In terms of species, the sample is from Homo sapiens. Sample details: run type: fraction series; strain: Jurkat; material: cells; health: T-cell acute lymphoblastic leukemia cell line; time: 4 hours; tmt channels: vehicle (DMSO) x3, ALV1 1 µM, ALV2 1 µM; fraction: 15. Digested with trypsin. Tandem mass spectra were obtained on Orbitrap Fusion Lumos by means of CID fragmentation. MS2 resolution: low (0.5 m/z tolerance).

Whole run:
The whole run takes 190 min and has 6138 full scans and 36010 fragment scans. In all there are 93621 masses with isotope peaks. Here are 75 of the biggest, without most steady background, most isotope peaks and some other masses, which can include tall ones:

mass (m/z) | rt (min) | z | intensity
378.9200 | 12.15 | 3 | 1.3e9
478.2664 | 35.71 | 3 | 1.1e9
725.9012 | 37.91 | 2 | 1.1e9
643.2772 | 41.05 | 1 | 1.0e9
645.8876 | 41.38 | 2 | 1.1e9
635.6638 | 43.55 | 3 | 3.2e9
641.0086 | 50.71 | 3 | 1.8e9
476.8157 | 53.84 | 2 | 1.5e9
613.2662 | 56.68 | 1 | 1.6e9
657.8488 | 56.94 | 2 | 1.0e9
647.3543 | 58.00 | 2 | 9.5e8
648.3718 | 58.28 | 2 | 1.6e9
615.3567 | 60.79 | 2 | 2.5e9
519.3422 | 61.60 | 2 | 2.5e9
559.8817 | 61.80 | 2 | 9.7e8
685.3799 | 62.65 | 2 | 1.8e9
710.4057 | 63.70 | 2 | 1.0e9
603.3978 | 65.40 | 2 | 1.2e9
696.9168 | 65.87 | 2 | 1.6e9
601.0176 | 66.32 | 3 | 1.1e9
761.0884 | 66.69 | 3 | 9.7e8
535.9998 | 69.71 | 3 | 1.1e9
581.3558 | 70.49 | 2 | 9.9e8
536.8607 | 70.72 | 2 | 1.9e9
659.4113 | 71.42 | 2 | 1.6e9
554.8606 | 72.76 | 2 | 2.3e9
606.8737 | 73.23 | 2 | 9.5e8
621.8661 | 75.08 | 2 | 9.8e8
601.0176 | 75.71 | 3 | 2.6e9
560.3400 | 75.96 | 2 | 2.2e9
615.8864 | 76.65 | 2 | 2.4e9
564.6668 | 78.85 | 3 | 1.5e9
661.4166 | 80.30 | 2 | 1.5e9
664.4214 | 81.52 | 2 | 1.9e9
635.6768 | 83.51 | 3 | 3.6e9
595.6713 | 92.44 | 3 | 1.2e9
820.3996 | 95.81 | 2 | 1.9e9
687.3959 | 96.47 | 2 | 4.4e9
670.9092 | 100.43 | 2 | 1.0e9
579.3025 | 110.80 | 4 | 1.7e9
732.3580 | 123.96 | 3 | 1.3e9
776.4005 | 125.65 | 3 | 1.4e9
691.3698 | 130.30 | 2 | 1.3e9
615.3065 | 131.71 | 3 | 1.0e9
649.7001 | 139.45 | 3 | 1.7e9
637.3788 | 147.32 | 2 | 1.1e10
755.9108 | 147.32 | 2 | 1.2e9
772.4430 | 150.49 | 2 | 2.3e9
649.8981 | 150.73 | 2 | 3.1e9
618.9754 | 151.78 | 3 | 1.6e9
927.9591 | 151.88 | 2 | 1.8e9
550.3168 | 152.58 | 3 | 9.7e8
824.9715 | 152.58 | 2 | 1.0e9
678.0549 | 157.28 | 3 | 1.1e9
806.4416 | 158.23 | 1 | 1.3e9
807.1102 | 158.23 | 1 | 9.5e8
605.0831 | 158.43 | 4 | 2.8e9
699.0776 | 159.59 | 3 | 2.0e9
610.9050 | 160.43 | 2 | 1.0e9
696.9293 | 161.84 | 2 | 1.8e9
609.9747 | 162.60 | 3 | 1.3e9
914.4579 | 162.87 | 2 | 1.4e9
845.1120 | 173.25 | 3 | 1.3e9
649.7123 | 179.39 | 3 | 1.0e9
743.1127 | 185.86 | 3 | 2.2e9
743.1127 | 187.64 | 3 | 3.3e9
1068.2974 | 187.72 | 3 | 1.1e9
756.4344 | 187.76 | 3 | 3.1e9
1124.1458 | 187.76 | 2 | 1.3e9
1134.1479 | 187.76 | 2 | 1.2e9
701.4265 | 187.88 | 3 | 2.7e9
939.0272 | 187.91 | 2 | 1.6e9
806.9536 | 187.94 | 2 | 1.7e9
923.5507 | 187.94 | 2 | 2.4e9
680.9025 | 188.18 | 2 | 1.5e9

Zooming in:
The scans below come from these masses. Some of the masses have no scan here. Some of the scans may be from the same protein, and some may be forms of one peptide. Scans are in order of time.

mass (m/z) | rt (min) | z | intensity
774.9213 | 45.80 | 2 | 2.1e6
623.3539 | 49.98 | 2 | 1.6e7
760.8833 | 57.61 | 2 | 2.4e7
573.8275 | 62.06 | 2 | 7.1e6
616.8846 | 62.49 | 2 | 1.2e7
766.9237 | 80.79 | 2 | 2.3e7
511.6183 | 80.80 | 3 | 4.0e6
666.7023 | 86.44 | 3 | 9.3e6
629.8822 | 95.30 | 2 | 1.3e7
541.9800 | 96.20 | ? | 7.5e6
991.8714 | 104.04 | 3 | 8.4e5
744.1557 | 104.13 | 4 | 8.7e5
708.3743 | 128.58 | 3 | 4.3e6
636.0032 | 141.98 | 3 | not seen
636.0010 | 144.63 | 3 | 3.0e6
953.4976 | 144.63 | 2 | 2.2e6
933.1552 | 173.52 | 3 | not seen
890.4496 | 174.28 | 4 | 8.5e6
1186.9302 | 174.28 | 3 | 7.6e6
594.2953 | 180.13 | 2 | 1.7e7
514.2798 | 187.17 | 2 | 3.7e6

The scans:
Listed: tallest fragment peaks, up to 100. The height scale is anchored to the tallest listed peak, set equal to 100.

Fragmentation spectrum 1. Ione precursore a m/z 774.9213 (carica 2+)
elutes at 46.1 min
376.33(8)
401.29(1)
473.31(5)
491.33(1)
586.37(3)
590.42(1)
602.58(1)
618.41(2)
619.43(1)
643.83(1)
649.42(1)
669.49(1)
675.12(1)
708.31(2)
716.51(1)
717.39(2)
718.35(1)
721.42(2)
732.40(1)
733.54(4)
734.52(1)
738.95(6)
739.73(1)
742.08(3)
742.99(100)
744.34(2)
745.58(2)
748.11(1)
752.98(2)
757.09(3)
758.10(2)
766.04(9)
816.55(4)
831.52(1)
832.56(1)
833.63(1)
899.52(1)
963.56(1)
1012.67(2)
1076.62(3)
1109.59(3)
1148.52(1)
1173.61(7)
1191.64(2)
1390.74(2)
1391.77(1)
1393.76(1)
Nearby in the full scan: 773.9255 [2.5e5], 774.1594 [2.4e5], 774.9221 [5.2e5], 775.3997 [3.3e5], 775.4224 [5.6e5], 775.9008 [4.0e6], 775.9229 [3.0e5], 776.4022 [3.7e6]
Best candidate: [+229.1629]-QDIM[+15.9949]PEVDK[+229.1629]
P(correct): 99%
From: Nuclear receptor coactivator 7 (NCOA7, Q8NI08)
Peak identities: 376.33 -> y1, 491.33 -> y2, 586.37 -> b3, 590.42 -> y3, 733.54 -> b4, 734.52 -> b4 isotope, 766.04 -> prec-H2O 2+, 816.55 -> y5, 1076.62 -> y7

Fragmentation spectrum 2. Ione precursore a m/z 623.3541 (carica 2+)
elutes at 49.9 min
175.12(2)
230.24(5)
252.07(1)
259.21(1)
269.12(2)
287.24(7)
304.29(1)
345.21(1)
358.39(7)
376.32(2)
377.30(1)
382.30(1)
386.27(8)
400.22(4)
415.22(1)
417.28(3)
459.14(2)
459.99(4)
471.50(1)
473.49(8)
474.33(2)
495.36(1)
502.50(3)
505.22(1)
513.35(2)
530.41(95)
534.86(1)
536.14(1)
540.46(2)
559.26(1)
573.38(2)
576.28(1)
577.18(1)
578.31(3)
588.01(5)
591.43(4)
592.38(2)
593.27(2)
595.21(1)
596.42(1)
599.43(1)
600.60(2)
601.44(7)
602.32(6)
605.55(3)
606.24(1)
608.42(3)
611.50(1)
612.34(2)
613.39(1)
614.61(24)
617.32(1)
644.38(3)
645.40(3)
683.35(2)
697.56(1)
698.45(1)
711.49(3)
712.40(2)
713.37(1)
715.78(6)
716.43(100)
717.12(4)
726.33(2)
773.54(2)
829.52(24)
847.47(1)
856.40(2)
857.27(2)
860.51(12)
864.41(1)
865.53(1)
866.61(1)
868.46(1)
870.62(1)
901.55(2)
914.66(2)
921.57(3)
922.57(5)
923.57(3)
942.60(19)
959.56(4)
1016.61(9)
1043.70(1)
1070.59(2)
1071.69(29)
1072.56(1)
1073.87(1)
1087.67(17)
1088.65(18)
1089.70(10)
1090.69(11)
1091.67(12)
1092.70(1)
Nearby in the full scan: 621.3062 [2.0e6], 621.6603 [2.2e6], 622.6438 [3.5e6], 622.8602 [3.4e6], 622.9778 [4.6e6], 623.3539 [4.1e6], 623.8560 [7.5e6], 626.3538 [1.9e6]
Best candidate: [+229.1629]-GVSQDLLER
P(correct): 99%
From: DNA replication factor Cdt1 (CDT1, Q9H211)
Peak identities: 358.39 -> a2, 386.27 -> b2, 400.22 -> y3-NH3, 417.28 -> y3, 473.49 -> b3, 474.33 -> b3 isotope, 530.41 -> y4, 573.38 -> a4, 601.44 -> b4, 614.61 -> prec-H2O 2+, 716.43 -> b5, 773.54 -> y6, 829.52 -> b6, 860.51 -> y7, 942.60 -> b7, 959.56 -> y8, 1071.69 -> b8, 1072.56 -> b8 isotope

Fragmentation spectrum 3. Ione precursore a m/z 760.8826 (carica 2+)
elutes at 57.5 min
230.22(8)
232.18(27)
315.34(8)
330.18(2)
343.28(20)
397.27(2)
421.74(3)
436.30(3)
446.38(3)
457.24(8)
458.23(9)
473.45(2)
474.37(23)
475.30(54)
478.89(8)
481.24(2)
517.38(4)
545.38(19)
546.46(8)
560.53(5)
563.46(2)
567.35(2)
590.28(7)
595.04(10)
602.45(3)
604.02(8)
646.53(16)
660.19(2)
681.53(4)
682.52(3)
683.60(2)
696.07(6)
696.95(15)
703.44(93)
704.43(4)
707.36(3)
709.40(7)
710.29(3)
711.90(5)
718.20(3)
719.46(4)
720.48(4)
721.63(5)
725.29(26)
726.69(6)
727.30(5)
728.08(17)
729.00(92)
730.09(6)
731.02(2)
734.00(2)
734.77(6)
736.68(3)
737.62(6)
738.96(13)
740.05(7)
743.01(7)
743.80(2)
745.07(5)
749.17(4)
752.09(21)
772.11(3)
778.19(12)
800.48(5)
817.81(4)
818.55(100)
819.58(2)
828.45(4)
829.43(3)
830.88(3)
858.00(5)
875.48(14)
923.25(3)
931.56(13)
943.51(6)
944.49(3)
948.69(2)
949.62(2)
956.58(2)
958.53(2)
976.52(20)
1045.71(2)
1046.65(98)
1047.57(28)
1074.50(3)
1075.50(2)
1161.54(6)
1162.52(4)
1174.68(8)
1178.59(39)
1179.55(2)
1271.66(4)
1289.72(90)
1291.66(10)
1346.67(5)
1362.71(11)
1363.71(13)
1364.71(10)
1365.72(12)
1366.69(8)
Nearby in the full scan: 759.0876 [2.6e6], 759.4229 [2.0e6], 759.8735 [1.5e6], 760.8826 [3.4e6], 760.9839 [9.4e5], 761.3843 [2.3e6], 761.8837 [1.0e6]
Best candidate: [+229.1629]-LMATGDLDQDGR
P(correct): 99%
From: Plastin-2 (LCP1, P13796)
Peak identities: 232.18 -> y2, 315.34 -> a1, 330.18 -> y3-NH3, 343.28 -> b1, 446.38 -> a2, 458.23 -> y4-NH3, 474.37 -> b2, 475.30 -> y4, 517.38 -> a3, 545.38 -> b3, 546.46 -> b3 isotope, 590.28 -> y5, 646.53 -> b4, 703.44 -> y6 or b5, 752.09 -> prec-H2O 2+, 818.55 -> y7 or b6, 875.48 -> y8, 931.56 -> b7, 958.53 -> y9-H2O, 976.52 -> y9, 1046.65 -> b8, 1047.57 -> y10, 1161.54 -> y11-NH3, 1162.52 -> y11-NH3 isotope, 1174.68 -> b9, 1178.59 -> y11, 1179.55 -> y11 isotope, 1271.66 -> b10-H2O, 1289.72 -> b10, 1346.67 -> b11

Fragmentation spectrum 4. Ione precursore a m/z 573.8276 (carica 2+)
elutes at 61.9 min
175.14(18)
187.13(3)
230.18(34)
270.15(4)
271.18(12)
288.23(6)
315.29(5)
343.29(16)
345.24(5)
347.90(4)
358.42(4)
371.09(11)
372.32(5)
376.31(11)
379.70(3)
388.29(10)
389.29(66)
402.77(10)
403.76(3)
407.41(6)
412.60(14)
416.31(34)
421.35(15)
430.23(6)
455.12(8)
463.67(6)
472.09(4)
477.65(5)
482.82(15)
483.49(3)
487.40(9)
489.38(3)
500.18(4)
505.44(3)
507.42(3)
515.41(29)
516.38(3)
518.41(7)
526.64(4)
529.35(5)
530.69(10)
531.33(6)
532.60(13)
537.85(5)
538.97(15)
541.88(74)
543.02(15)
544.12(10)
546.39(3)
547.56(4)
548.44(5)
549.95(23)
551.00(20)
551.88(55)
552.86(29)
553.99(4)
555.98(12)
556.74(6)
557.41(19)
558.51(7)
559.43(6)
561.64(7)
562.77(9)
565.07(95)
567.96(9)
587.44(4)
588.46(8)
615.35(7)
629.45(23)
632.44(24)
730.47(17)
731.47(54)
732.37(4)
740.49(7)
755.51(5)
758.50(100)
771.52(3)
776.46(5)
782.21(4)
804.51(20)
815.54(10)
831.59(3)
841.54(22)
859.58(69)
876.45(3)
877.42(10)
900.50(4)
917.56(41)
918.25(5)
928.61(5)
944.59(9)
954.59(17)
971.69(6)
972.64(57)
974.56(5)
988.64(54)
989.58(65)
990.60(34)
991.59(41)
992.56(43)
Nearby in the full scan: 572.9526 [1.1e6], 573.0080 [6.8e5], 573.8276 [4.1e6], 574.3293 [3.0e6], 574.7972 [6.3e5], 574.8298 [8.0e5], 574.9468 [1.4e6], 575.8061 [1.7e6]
Best candidate: [+229.1629]-WVNETLR
P(correct): 99%
From: Plastin-2 (LCP1, P13796)
Peak identities: 175.14 -> y1, 288.23 -> y2, 388.29 -> a1, 389.29 -> y3, 416.31 -> b1, 487.40 -> a2, 515.41 -> b2, 516.38 -> b2 isotope, 518.41 -> y4, 565.07 -> prec-H2O 2+, 615.35 -> y5-NH3, 629.45 -> b3, 632.44 -> y5, 730.47 -> a4, 731.47 -> y6, 732.37 -> y6 isotope, 740.49 -> b4-H2O, 758.50 -> b4, 831.59 -> a5, 841.54 -> b5-H2O, 859.58 -> b5, 944.59 -> a6, 954.59 -> b6-H2O, 972.64 -> b6

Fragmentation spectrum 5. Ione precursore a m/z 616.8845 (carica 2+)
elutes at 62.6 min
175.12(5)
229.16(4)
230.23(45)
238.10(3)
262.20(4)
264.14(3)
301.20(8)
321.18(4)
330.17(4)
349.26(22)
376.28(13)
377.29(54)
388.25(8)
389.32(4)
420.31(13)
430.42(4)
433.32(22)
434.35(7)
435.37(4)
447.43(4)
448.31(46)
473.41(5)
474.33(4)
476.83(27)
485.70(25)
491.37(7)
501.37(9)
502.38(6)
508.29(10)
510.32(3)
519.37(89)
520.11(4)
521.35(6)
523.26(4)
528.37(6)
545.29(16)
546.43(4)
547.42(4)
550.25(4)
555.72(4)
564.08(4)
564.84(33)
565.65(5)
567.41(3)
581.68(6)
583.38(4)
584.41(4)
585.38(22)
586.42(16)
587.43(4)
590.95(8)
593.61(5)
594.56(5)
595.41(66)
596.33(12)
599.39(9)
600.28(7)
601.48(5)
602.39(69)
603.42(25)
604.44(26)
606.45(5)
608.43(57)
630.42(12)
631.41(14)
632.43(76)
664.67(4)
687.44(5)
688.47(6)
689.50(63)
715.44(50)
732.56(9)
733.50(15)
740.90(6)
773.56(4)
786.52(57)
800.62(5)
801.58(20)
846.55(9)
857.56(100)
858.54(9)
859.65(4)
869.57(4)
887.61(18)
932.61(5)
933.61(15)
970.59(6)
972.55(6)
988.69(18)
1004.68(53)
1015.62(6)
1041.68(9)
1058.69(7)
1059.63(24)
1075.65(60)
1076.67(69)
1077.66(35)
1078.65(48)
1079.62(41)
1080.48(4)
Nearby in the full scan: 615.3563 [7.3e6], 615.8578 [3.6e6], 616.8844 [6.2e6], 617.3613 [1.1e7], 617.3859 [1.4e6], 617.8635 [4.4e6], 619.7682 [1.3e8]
Best candidate: [+229.1629]-ASIEGLGK[+229.1629]
P(correct): 90%
From: Cilia- and flagella-associated protein 418 (CFAP418, Q96NL8)
Peak identities: 301.20 -> b1, 376.28 -> y1, 388.25 -> b2, 433.32 -> y2, 434.35 -> y2 isotope, 473.41 -> a3, 501.37 -> b3, 528.37 -> y3-H2O, 630.42 -> b4, 687.44 -> b5, 732.56 -> y5, 800.62 -> b6, 857.56 -> b7, 858.54 -> b7 isotope, 932.61 -> y7

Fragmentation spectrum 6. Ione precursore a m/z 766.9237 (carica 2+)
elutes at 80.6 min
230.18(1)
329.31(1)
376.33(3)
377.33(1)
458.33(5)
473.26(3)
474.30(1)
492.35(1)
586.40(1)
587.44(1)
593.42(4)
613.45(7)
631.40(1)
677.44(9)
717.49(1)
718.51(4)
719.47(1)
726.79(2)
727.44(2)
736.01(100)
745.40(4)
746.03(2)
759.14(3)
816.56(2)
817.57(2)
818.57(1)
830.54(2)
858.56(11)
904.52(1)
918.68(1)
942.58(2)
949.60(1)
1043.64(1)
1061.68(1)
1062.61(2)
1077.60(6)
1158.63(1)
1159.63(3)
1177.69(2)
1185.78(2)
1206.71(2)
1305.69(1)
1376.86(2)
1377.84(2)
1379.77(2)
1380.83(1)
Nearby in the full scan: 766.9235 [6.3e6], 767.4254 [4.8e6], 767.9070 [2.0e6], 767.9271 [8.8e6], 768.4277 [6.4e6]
Best candidate: [+229.1629]-QDIMPEVDK[+229.1629]
P(correct): 90%
From: Nuclear receptor coactivator 7 (NCOA7, Q8NI08)
Peak identities: 376.33 -> y1

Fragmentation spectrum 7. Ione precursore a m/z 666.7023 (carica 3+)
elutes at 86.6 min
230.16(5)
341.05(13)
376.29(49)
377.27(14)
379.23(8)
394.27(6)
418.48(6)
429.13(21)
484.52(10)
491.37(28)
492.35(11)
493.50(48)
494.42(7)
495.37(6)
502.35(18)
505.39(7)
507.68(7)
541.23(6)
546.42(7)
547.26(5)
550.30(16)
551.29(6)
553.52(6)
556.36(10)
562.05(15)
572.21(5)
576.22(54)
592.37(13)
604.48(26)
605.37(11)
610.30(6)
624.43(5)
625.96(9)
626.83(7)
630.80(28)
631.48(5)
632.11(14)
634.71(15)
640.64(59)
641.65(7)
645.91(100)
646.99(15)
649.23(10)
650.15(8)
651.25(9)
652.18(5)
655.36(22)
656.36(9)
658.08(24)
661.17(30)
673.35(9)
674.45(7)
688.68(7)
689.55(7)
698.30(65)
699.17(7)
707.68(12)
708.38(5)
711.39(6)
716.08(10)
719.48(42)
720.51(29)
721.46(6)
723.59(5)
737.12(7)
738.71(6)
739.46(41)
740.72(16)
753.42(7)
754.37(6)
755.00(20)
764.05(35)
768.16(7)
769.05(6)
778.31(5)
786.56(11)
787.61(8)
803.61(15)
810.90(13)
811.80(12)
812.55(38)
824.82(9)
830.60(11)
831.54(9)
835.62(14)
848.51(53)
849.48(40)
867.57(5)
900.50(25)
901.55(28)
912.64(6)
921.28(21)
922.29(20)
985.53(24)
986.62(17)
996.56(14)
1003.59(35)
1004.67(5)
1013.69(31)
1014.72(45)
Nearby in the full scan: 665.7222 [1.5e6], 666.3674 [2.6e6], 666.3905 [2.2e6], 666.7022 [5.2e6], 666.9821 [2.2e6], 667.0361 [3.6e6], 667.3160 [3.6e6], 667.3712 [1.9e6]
Best candidate: [+229.1629]-VENTLNIHEDLDK[+229.1629]
P(correct): 99%
From: Nuclear receptor coactivator 7 (NCOA7, Q8NI08)
Peak identities: 376.29 -> y1, 377.27 -> y1 isotope, 491.37 -> y2, 492.35 -> y2 isotope, 493.50 -> y6 2+, 576.22 -> b8 2+, 604.48 -> y3, 605.37 -> y3 isotope, 640.64 -> b9 2+, 673.35 -> b4, 698.30 -> b10 2+, 719.48 -> y4, 786.56 -> b5, 835.62 -> y12 2+, 848.51 -> y5, 900.50 -> b6, 985.53 -> y6, 986.62 -> y6 isotope, 1013.69 -> b7

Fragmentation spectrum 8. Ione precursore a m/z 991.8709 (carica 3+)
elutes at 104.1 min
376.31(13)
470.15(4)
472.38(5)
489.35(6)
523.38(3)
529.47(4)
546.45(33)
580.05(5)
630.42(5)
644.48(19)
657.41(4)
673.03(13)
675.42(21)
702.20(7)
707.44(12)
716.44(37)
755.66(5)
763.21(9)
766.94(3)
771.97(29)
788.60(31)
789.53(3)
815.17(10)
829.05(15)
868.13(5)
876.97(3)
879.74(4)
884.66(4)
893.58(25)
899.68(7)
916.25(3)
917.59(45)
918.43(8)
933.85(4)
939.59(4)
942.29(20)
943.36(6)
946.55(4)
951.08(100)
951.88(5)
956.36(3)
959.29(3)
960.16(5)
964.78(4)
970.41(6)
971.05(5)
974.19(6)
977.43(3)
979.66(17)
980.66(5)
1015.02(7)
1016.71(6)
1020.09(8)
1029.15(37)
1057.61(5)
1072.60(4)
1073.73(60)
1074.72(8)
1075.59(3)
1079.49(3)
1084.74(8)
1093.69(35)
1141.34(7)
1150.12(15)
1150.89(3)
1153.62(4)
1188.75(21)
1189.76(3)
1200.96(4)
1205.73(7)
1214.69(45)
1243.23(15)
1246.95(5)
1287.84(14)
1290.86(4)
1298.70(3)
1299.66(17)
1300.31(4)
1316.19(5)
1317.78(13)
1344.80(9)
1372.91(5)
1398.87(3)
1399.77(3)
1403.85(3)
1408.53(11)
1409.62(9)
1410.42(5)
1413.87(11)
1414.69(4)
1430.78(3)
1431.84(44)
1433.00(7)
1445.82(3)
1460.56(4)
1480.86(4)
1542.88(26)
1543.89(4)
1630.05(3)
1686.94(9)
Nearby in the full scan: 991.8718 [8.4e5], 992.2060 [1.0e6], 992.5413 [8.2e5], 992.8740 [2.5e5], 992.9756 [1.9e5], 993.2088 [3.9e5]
Best candidate: [+229.1629]-IK[+229.1629]NENTEGSPQEDGVELEGLK[+229.1629]
P(correct): 99%
From: DNA topoisomerase 2-alpha (TOP2A, P11388)
Peak identities: 376.31 -> y1, 489.35 -> y2, 546.45 -> y3, 644.48 -> b7 2+, 673.03 -> b8 2+, 675.42 -> y4, 707.44 -> b9-H2O 2+, 716.44 -> b9 2+, 763.21 -> y12-H2O 2+, 771.97 -> y12 2+, 788.60 -> y5, 789.53 -> y5 isotope, 829.05 -> b11 2+, 893.58 -> b12 2+, 917.59 -> y6, 918.43 -> y6 isotope, 942.29 -> b13-H2O 2+, 951.08 -> b13 2+, 959.29 -> y16 2+, 979.66 -> b14 2+, 1016.71 -> y7, 1029.15 -> b15 2+, 1057.61 -> b5, 1073.73 -> y8, 1074.72 -> y8 isotope, 1093.69 -> b16 2+, 1150.12 -> b17 2+, 1188.75 -> y9, 1189.76 -> y9 isotope, 1214.69 -> b18 2+, 1243.23 -> b19 2+, 1287.84 -> b7, 1299.66 -> b20 2+, 1316.19 -> y20 2+, 1317.78 -> y10, 1344.80 -> b8, 1413.87 -> b9-H2O, 1414.69 -> b9-H2O isotope, 1431.84 -> b9, 1433.00 -> b9 isotope, 1445.82 -> y11, 1542.88 -> y12, 1543.89 -> y12 isotope, 1630.05 -> y13, 1686.94 -> y14

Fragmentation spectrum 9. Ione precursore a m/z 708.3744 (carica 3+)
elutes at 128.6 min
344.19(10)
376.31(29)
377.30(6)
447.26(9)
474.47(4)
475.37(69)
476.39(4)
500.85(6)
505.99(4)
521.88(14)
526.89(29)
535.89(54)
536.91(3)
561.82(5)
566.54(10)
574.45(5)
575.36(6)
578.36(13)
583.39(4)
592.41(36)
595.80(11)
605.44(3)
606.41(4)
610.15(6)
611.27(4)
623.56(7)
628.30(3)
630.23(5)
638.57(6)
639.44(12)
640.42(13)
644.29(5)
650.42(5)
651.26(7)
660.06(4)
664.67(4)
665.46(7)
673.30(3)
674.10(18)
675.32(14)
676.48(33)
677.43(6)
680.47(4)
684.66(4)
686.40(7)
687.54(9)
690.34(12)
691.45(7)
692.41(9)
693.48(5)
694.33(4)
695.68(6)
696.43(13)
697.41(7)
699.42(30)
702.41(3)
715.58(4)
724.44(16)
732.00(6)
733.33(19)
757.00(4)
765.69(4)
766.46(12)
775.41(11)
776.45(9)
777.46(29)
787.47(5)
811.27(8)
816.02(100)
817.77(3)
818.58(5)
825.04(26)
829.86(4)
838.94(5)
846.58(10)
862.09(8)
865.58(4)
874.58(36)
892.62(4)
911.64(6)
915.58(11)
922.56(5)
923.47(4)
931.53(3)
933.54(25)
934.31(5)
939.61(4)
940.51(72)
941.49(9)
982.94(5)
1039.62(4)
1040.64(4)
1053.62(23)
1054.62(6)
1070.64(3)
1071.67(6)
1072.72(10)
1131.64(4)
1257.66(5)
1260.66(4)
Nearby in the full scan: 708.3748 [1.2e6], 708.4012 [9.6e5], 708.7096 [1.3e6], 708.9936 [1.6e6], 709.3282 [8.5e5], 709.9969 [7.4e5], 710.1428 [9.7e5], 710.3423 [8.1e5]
Best candidate: [+229.1629]-ALFDGLSHIYTTQGQSR
P(correct): 99%
From: Histone acetyltransferase KAT6B (KAT6B, Q8WYB5)
Peak identities: 447.26 -> y4, 521.88 -> y14 3+, 526.89 -> b8-H2O 2+, 535.89 -> b8 2+, 575.36 -> y5, 592.41 -> b9 2+, 595.80 -> y10 2+, 639.44 -> y11 2+, 674.10 -> b10 2+, 676.48 -> b4 or y6, 724.44 -> y13 2+ or b11 2+, 733.33 -> b5, 775.41 -> b12 2+, 777.46 -> y7, 846.58 -> b6, 915.58 -> b7-H2O, 931.53 -> b15 2+, 933.54 -> b7, 940.51 -> y8, 941.49 -> y8 isotope, 1053.62 -> y9, 1054.62 -> y9 isotope, 1070.64 -> b8

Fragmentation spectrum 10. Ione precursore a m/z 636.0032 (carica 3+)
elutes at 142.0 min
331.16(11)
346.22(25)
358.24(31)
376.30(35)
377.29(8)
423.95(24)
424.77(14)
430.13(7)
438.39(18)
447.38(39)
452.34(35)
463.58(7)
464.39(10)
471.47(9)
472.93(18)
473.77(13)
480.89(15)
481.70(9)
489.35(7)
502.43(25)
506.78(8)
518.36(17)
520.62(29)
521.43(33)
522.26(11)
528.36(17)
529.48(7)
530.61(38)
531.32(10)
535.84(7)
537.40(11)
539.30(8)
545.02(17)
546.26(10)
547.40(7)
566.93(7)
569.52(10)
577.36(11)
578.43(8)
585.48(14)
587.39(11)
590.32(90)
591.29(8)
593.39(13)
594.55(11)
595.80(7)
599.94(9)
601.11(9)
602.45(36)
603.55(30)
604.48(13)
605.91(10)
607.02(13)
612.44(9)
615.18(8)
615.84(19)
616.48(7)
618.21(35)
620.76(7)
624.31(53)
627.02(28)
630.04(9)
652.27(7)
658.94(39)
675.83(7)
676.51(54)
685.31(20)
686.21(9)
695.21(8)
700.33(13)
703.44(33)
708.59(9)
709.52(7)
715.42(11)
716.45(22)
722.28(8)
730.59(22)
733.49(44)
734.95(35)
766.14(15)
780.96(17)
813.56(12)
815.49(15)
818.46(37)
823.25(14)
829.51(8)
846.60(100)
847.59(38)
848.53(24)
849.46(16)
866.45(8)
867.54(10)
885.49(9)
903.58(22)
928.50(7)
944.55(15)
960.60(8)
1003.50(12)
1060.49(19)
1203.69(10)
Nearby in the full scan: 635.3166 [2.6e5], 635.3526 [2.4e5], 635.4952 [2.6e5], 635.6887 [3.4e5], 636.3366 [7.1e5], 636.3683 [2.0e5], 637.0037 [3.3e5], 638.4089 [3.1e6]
Best candidate: [+229.1629]-FSLVGIGGQDLN[+0.9840]EGNR
P(correct): 95%
From: Plastin-2 (LCP1, P13796)
Peak identities: 346.22 -> y3, 464.39 -> b2, 480.89 -> b8 2+, 502.43 -> y9 2+, 530.61 -> y10 2+, 535.84 -> b9-H2O 2+, 545.02 -> b9 2+, 577.36 -> b3, 587.39 -> y11 2+, 590.32 -> y5, 591.29 -> y5 isotope, 602.45 -> b10 2+, 615.84 -> y12 2+, 658.94 -> b11 2+, 676.51 -> b4, 703.44 -> y6, 716.45 -> b12 2+, 733.49 -> b5, 780.96 -> b13 2+, 818.46 -> y7, 846.60 -> b6, 847.59 -> b6 isotope, 866.45 -> b15 2+, 903.58 -> b7, 928.50 -> y8-H2O, 960.60 -> b8, 1003.50 -> y9, 1060.49 -> y10, 1203.69 -> b10

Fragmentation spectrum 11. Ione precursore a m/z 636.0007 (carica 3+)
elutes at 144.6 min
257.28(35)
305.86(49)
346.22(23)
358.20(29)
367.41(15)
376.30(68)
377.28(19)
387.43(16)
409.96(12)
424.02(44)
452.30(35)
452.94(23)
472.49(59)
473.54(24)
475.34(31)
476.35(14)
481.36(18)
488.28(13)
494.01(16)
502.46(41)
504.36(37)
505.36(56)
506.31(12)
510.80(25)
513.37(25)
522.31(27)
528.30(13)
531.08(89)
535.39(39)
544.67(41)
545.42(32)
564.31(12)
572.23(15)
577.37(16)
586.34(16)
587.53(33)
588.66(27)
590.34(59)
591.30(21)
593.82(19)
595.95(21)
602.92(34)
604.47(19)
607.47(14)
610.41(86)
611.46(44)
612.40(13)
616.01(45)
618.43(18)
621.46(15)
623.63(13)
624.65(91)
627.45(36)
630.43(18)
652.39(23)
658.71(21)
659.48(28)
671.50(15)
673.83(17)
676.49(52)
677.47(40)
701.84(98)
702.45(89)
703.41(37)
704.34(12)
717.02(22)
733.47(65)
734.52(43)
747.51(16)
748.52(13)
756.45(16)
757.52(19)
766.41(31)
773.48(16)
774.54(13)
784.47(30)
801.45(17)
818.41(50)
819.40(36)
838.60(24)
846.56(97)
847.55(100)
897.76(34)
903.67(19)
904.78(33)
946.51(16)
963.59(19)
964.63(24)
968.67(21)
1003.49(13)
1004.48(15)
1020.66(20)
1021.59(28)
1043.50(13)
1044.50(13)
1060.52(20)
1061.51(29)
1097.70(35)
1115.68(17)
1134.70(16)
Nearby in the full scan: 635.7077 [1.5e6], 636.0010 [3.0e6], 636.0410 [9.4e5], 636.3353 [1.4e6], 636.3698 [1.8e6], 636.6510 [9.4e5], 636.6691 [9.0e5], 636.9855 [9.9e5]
The same precursor as scan 10, but 3 min later. The peaks in common include scan 10's y6, y7, y9, y9 2+, y10, y10 2+, y11 2+ and y12 2+.
Best candidate: [+229.1629]-FSLVGIGGQDLN[+0.9840]EGNR
P(correct): 85%
Alternatives: [+229.1629]-FSLVGIGGQDLNEGN[+0.9840]R, 10%
From: Plastin-2 (LCP1, P13796)
Peak identities (best match): 346.22 -> y3, 475.34 -> y4, 476.35 -> y4 isotope, 502.46 -> y9 2+, 531.08 -> y10 2+, 577.37 -> b3, 587.53 -> y11 2+, 590.34 -> y5, 591.30 -> y5 isotope, 616.01 -> y12 2+, 676.49 -> b4, 703.41 -> y6, 704.34 -> y6 isotope, 733.47 -> b5, 818.41 -> y7, 846.56 -> b6, 903.67 -> b7, 946.51 -> y8, 1003.49 -> y9, 1060.52 -> y10

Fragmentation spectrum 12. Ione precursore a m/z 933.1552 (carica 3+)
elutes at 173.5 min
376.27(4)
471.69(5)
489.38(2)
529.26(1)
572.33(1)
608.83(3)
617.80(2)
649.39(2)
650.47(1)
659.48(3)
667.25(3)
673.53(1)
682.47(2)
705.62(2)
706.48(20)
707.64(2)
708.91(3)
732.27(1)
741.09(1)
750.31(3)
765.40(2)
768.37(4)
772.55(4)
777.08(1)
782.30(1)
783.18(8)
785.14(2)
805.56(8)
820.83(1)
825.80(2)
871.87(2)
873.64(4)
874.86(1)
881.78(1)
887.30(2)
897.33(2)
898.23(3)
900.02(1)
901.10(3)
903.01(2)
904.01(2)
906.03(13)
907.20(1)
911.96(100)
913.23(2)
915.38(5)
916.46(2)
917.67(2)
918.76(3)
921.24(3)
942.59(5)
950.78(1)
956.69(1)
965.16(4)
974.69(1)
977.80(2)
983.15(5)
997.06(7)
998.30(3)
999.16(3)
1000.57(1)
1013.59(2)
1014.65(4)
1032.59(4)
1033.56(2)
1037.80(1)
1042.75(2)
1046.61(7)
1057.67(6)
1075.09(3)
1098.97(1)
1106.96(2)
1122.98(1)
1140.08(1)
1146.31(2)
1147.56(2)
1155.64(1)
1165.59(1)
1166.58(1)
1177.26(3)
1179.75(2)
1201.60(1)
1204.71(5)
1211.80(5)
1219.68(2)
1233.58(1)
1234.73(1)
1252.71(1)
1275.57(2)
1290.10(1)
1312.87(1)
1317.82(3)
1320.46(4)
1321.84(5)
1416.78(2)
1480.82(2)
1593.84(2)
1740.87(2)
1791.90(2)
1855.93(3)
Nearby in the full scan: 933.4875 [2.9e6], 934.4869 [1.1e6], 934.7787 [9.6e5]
Best candidate: [+229.1629]-LQTSLTC[+57.0215]NSM[+15.9949]VLFDHVGC[+57.0215]LK[+229.1629]
P(correct): 99%
From: DNA topoisomerase 2-alpha (TOP2A, P11388)
Peak identities: 376.27 -> y1, 649.39 -> y3, 650.47 -> y3 isotope, 659.48 -> b4, 682.47 -> b10-H2O 2+, 706.48 -> y4, 707.64 -> y4 isotope, 708.91 -> y10 2+, 772.55 -> b5, 805.56 -> y5, 873.64 -> b6, 942.59 -> y6, 997.06 -> b15 2+, 1046.61 -> b16 2+, 1057.67 -> y7, 1075.09 -> b17 2+, 1147.56 -> b8, 1204.71 -> y8, 1211.80 -> b19 2+, 1317.82 -> y9, 1480.82 -> b11, 1855.93 -> b14

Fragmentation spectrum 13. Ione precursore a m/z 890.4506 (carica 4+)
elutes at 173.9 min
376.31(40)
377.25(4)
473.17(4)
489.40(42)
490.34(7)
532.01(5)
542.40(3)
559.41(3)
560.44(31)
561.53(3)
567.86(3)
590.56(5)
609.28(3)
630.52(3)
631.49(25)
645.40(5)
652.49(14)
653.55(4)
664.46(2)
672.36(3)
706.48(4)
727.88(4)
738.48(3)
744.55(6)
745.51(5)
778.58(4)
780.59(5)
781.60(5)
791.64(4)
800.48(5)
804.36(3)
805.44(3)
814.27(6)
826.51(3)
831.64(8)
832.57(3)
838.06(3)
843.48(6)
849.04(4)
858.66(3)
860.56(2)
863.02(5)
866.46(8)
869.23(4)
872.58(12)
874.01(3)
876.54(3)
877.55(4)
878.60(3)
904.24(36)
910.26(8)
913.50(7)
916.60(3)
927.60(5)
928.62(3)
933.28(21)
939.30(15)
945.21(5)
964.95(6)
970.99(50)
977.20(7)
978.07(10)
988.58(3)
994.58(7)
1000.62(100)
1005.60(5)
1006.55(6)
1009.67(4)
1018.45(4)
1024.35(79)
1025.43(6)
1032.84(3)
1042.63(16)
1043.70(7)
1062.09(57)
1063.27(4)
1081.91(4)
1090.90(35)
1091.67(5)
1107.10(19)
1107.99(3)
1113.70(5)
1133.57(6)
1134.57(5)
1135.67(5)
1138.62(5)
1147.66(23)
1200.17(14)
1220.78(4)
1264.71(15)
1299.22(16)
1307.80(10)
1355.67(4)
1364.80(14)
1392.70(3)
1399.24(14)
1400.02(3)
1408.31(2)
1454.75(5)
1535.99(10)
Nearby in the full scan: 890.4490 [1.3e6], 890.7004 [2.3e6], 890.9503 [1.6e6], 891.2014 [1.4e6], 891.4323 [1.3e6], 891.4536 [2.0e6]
Best candidate: [+229.1629]-GLSASYLEPDRYDEEEEGEESISLAAIK[+229.1629]
P(correct): 99%
From: RNA polymerase-associated protein LEO1 (LEO1, Q8WVC0)
Peak identities: 376.31 -> y1, 377.25 -> y1 isotope, 489.40 -> y2, 490.34 -> y2 isotope, 542.40 -> y3-H2O, 560.44 -> y3, 561.53 -> y3 isotope, 631.49 -> y4, 645.40 -> b5, 744.55 -> y5, 831.64 -> y6, 832.57 -> y6 isotope, 913.50 -> b14 2+, 927.60 -> y7-NH3, 928.62 -> y7-NH3 isotope, 978.07 -> b15 2+, 1042.63 -> b16 2+, 1107.10 -> b17 2+, 1147.66 -> b9, 1200.17 -> b19 2+, 1264.71 -> b20 2+, 1299.22 -> b21-H2O 2+, 1364.80 -> b22 2+, 1399.24 -> b23-H2O 2+, 1408.31 -> b23 2+, 1535.99 -> b26 2+

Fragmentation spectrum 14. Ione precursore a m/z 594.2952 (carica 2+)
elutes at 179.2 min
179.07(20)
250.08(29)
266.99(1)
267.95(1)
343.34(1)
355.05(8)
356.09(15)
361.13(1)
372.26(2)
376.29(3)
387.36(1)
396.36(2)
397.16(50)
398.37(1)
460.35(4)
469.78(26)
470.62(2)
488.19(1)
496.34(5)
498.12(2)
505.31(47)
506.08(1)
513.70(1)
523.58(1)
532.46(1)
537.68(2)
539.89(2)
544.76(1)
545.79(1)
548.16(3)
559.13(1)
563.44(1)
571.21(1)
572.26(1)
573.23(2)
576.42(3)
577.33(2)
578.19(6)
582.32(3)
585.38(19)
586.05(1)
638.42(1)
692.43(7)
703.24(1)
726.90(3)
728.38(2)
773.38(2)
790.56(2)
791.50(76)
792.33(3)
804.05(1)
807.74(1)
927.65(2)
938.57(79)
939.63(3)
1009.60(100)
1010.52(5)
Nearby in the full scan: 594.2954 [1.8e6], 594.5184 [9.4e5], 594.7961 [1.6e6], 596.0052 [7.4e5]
Best candidate: [+229.1629]-MVMTVFAC[+57.0215]
P(correct): 99%
From: Plastin-2 (LCP1, P13796) (or a close relative)
Peak identities: 179.07 -> y1, 250.08 -> y2, 397.16 -> y3, 460.35 -> b2, 496.34 -> y4, 585.38 -> prec-H2O 2+, 692.43 -> b4, 728.38 -> y6, 791.50 -> b5, 792.33 -> b5 isotope, 938.57 -> b6, 939.63 -> b6 isotope, 1009.60 -> b7, 1010.52 -> b7 isotope

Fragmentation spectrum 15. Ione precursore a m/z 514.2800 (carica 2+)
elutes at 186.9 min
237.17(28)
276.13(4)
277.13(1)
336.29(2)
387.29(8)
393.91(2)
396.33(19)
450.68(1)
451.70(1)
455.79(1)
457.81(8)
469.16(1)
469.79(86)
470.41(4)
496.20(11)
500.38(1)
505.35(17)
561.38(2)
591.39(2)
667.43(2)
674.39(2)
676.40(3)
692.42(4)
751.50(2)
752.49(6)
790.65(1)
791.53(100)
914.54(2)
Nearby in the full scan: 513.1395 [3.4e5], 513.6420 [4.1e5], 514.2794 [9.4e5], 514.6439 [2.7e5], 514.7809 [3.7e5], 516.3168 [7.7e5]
Relative to scan 14, this peptide measures about 160.03 Da lighter. The peaks in common include scan 14's b4 and b5. Moved by the same mass: that scan's y3 to 237.17 (y2 here), y4 to 336.29 (y3 here).
Best candidate: [+229.1629]-MVMTVFA
P(correct): 95%
From: Plastin-2 (LCP1, P13796) (or a close relative)
Peak identities: 237.17 -> y2, 336.29 -> y3, 505.35 -> prec-H2O 2+, 591.39 -> b3, 674.39 -> b4-H2O, 692.42 -> b4, 791.53 -> b5

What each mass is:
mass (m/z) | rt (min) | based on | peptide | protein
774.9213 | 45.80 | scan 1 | [+229.1629]-QDIM[+15.9949]PEVDK[+229.1629] | NCOA7
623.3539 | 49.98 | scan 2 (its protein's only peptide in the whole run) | [+229.1629]-GVSQDLLER | CDT1 (rests on one peptide)
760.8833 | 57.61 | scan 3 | [+229.1629]-LMATGDLDQDGR | LCP1
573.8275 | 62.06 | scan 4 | [+229.1629]-WVNETLR | LCP1
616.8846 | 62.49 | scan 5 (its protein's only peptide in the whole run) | [+229.1629]-ASIEGLGK[+229.1629] | CFAP418 (rests on one peptide)
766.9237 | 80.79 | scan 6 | [+229.1629]-QDIMPEVDK[+229.1629] | NCOA7
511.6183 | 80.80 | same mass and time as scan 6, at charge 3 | [+229.1629]-QDIMPEVDK[+229.1629] | NCOA7
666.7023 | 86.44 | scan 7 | [+229.1629]-VENTLNIHEDLDK[+229.1629] | NCOA7
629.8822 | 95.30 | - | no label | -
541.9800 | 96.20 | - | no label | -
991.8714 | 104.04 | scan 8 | [+229.1629]-IK[+229.1629]NENTEGSPQEDGVELEGLK[+229.1629] | TOP2A
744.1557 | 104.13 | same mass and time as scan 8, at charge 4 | [+229.1629]-IK[+229.1629]NENTEGSPQEDGVELEGLK[+229.1629] | TOP2A
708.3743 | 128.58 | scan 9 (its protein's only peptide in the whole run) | [+229.1629]-ALFDGLSHIYTTQGQSR | KAT6B (rests on one peptide)
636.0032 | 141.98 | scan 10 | [+229.1629]-FSLVGIGGQDLN[+0.9840]EGNR | LCP1
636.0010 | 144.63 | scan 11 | [+229.1629]-FSLVGIGGQDLN[+0.9840]EGNR (site uncertain) | LCP1
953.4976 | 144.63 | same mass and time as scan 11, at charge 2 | [+229.1629]-FSLVGIGGQDLN[+0.9840]EGNR (site uncertain) | LCP1
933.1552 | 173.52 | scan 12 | [+229.1629]-LQTSLTC[+57.0215]NSM[+15.9949]VLFDHVGC[+57.0215]LK[+229.1629] | TOP2A
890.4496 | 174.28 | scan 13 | [+229.1629]-GLSASYLEPDRYDEEEEGEESISLAAIK[+229.1629] | LEO1
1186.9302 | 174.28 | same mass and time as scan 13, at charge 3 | [+229.1629]-GLSASYLEPDRYDEEEEGEESISLAAIK[+229.1629] | LEO1
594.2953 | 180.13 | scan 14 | [+229.1629]-MVMTVFAC[+57.0215] | LCP1 (or a close relative)
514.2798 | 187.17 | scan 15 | [+229.1629]-MVMTVFA | LCP1 (or a close relative)

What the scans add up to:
- Scans 1, 6 and 7: 2 peptides of Nuclear receptor coactivator 7 (NCOA7, Q8NI08). These scans cover residues 490-498 and 507-519 of its 942 residues.
- Scans 3, 4, 10, 11, 14 and 15: 5 peptides of Plastin-2 (LCP1, P13796). These scans cover residues 57-68, 473-488, 524-530 and 611-618 of its 627 residues. 2 of the peptides could also come from a close relative.
- Scans 8 and 12: 2 peptides of DNA topoisomerase 2-alpha (TOP2A, P11388). These scans cover residues 991-1010 and 1239-1259 of its 1531 residues.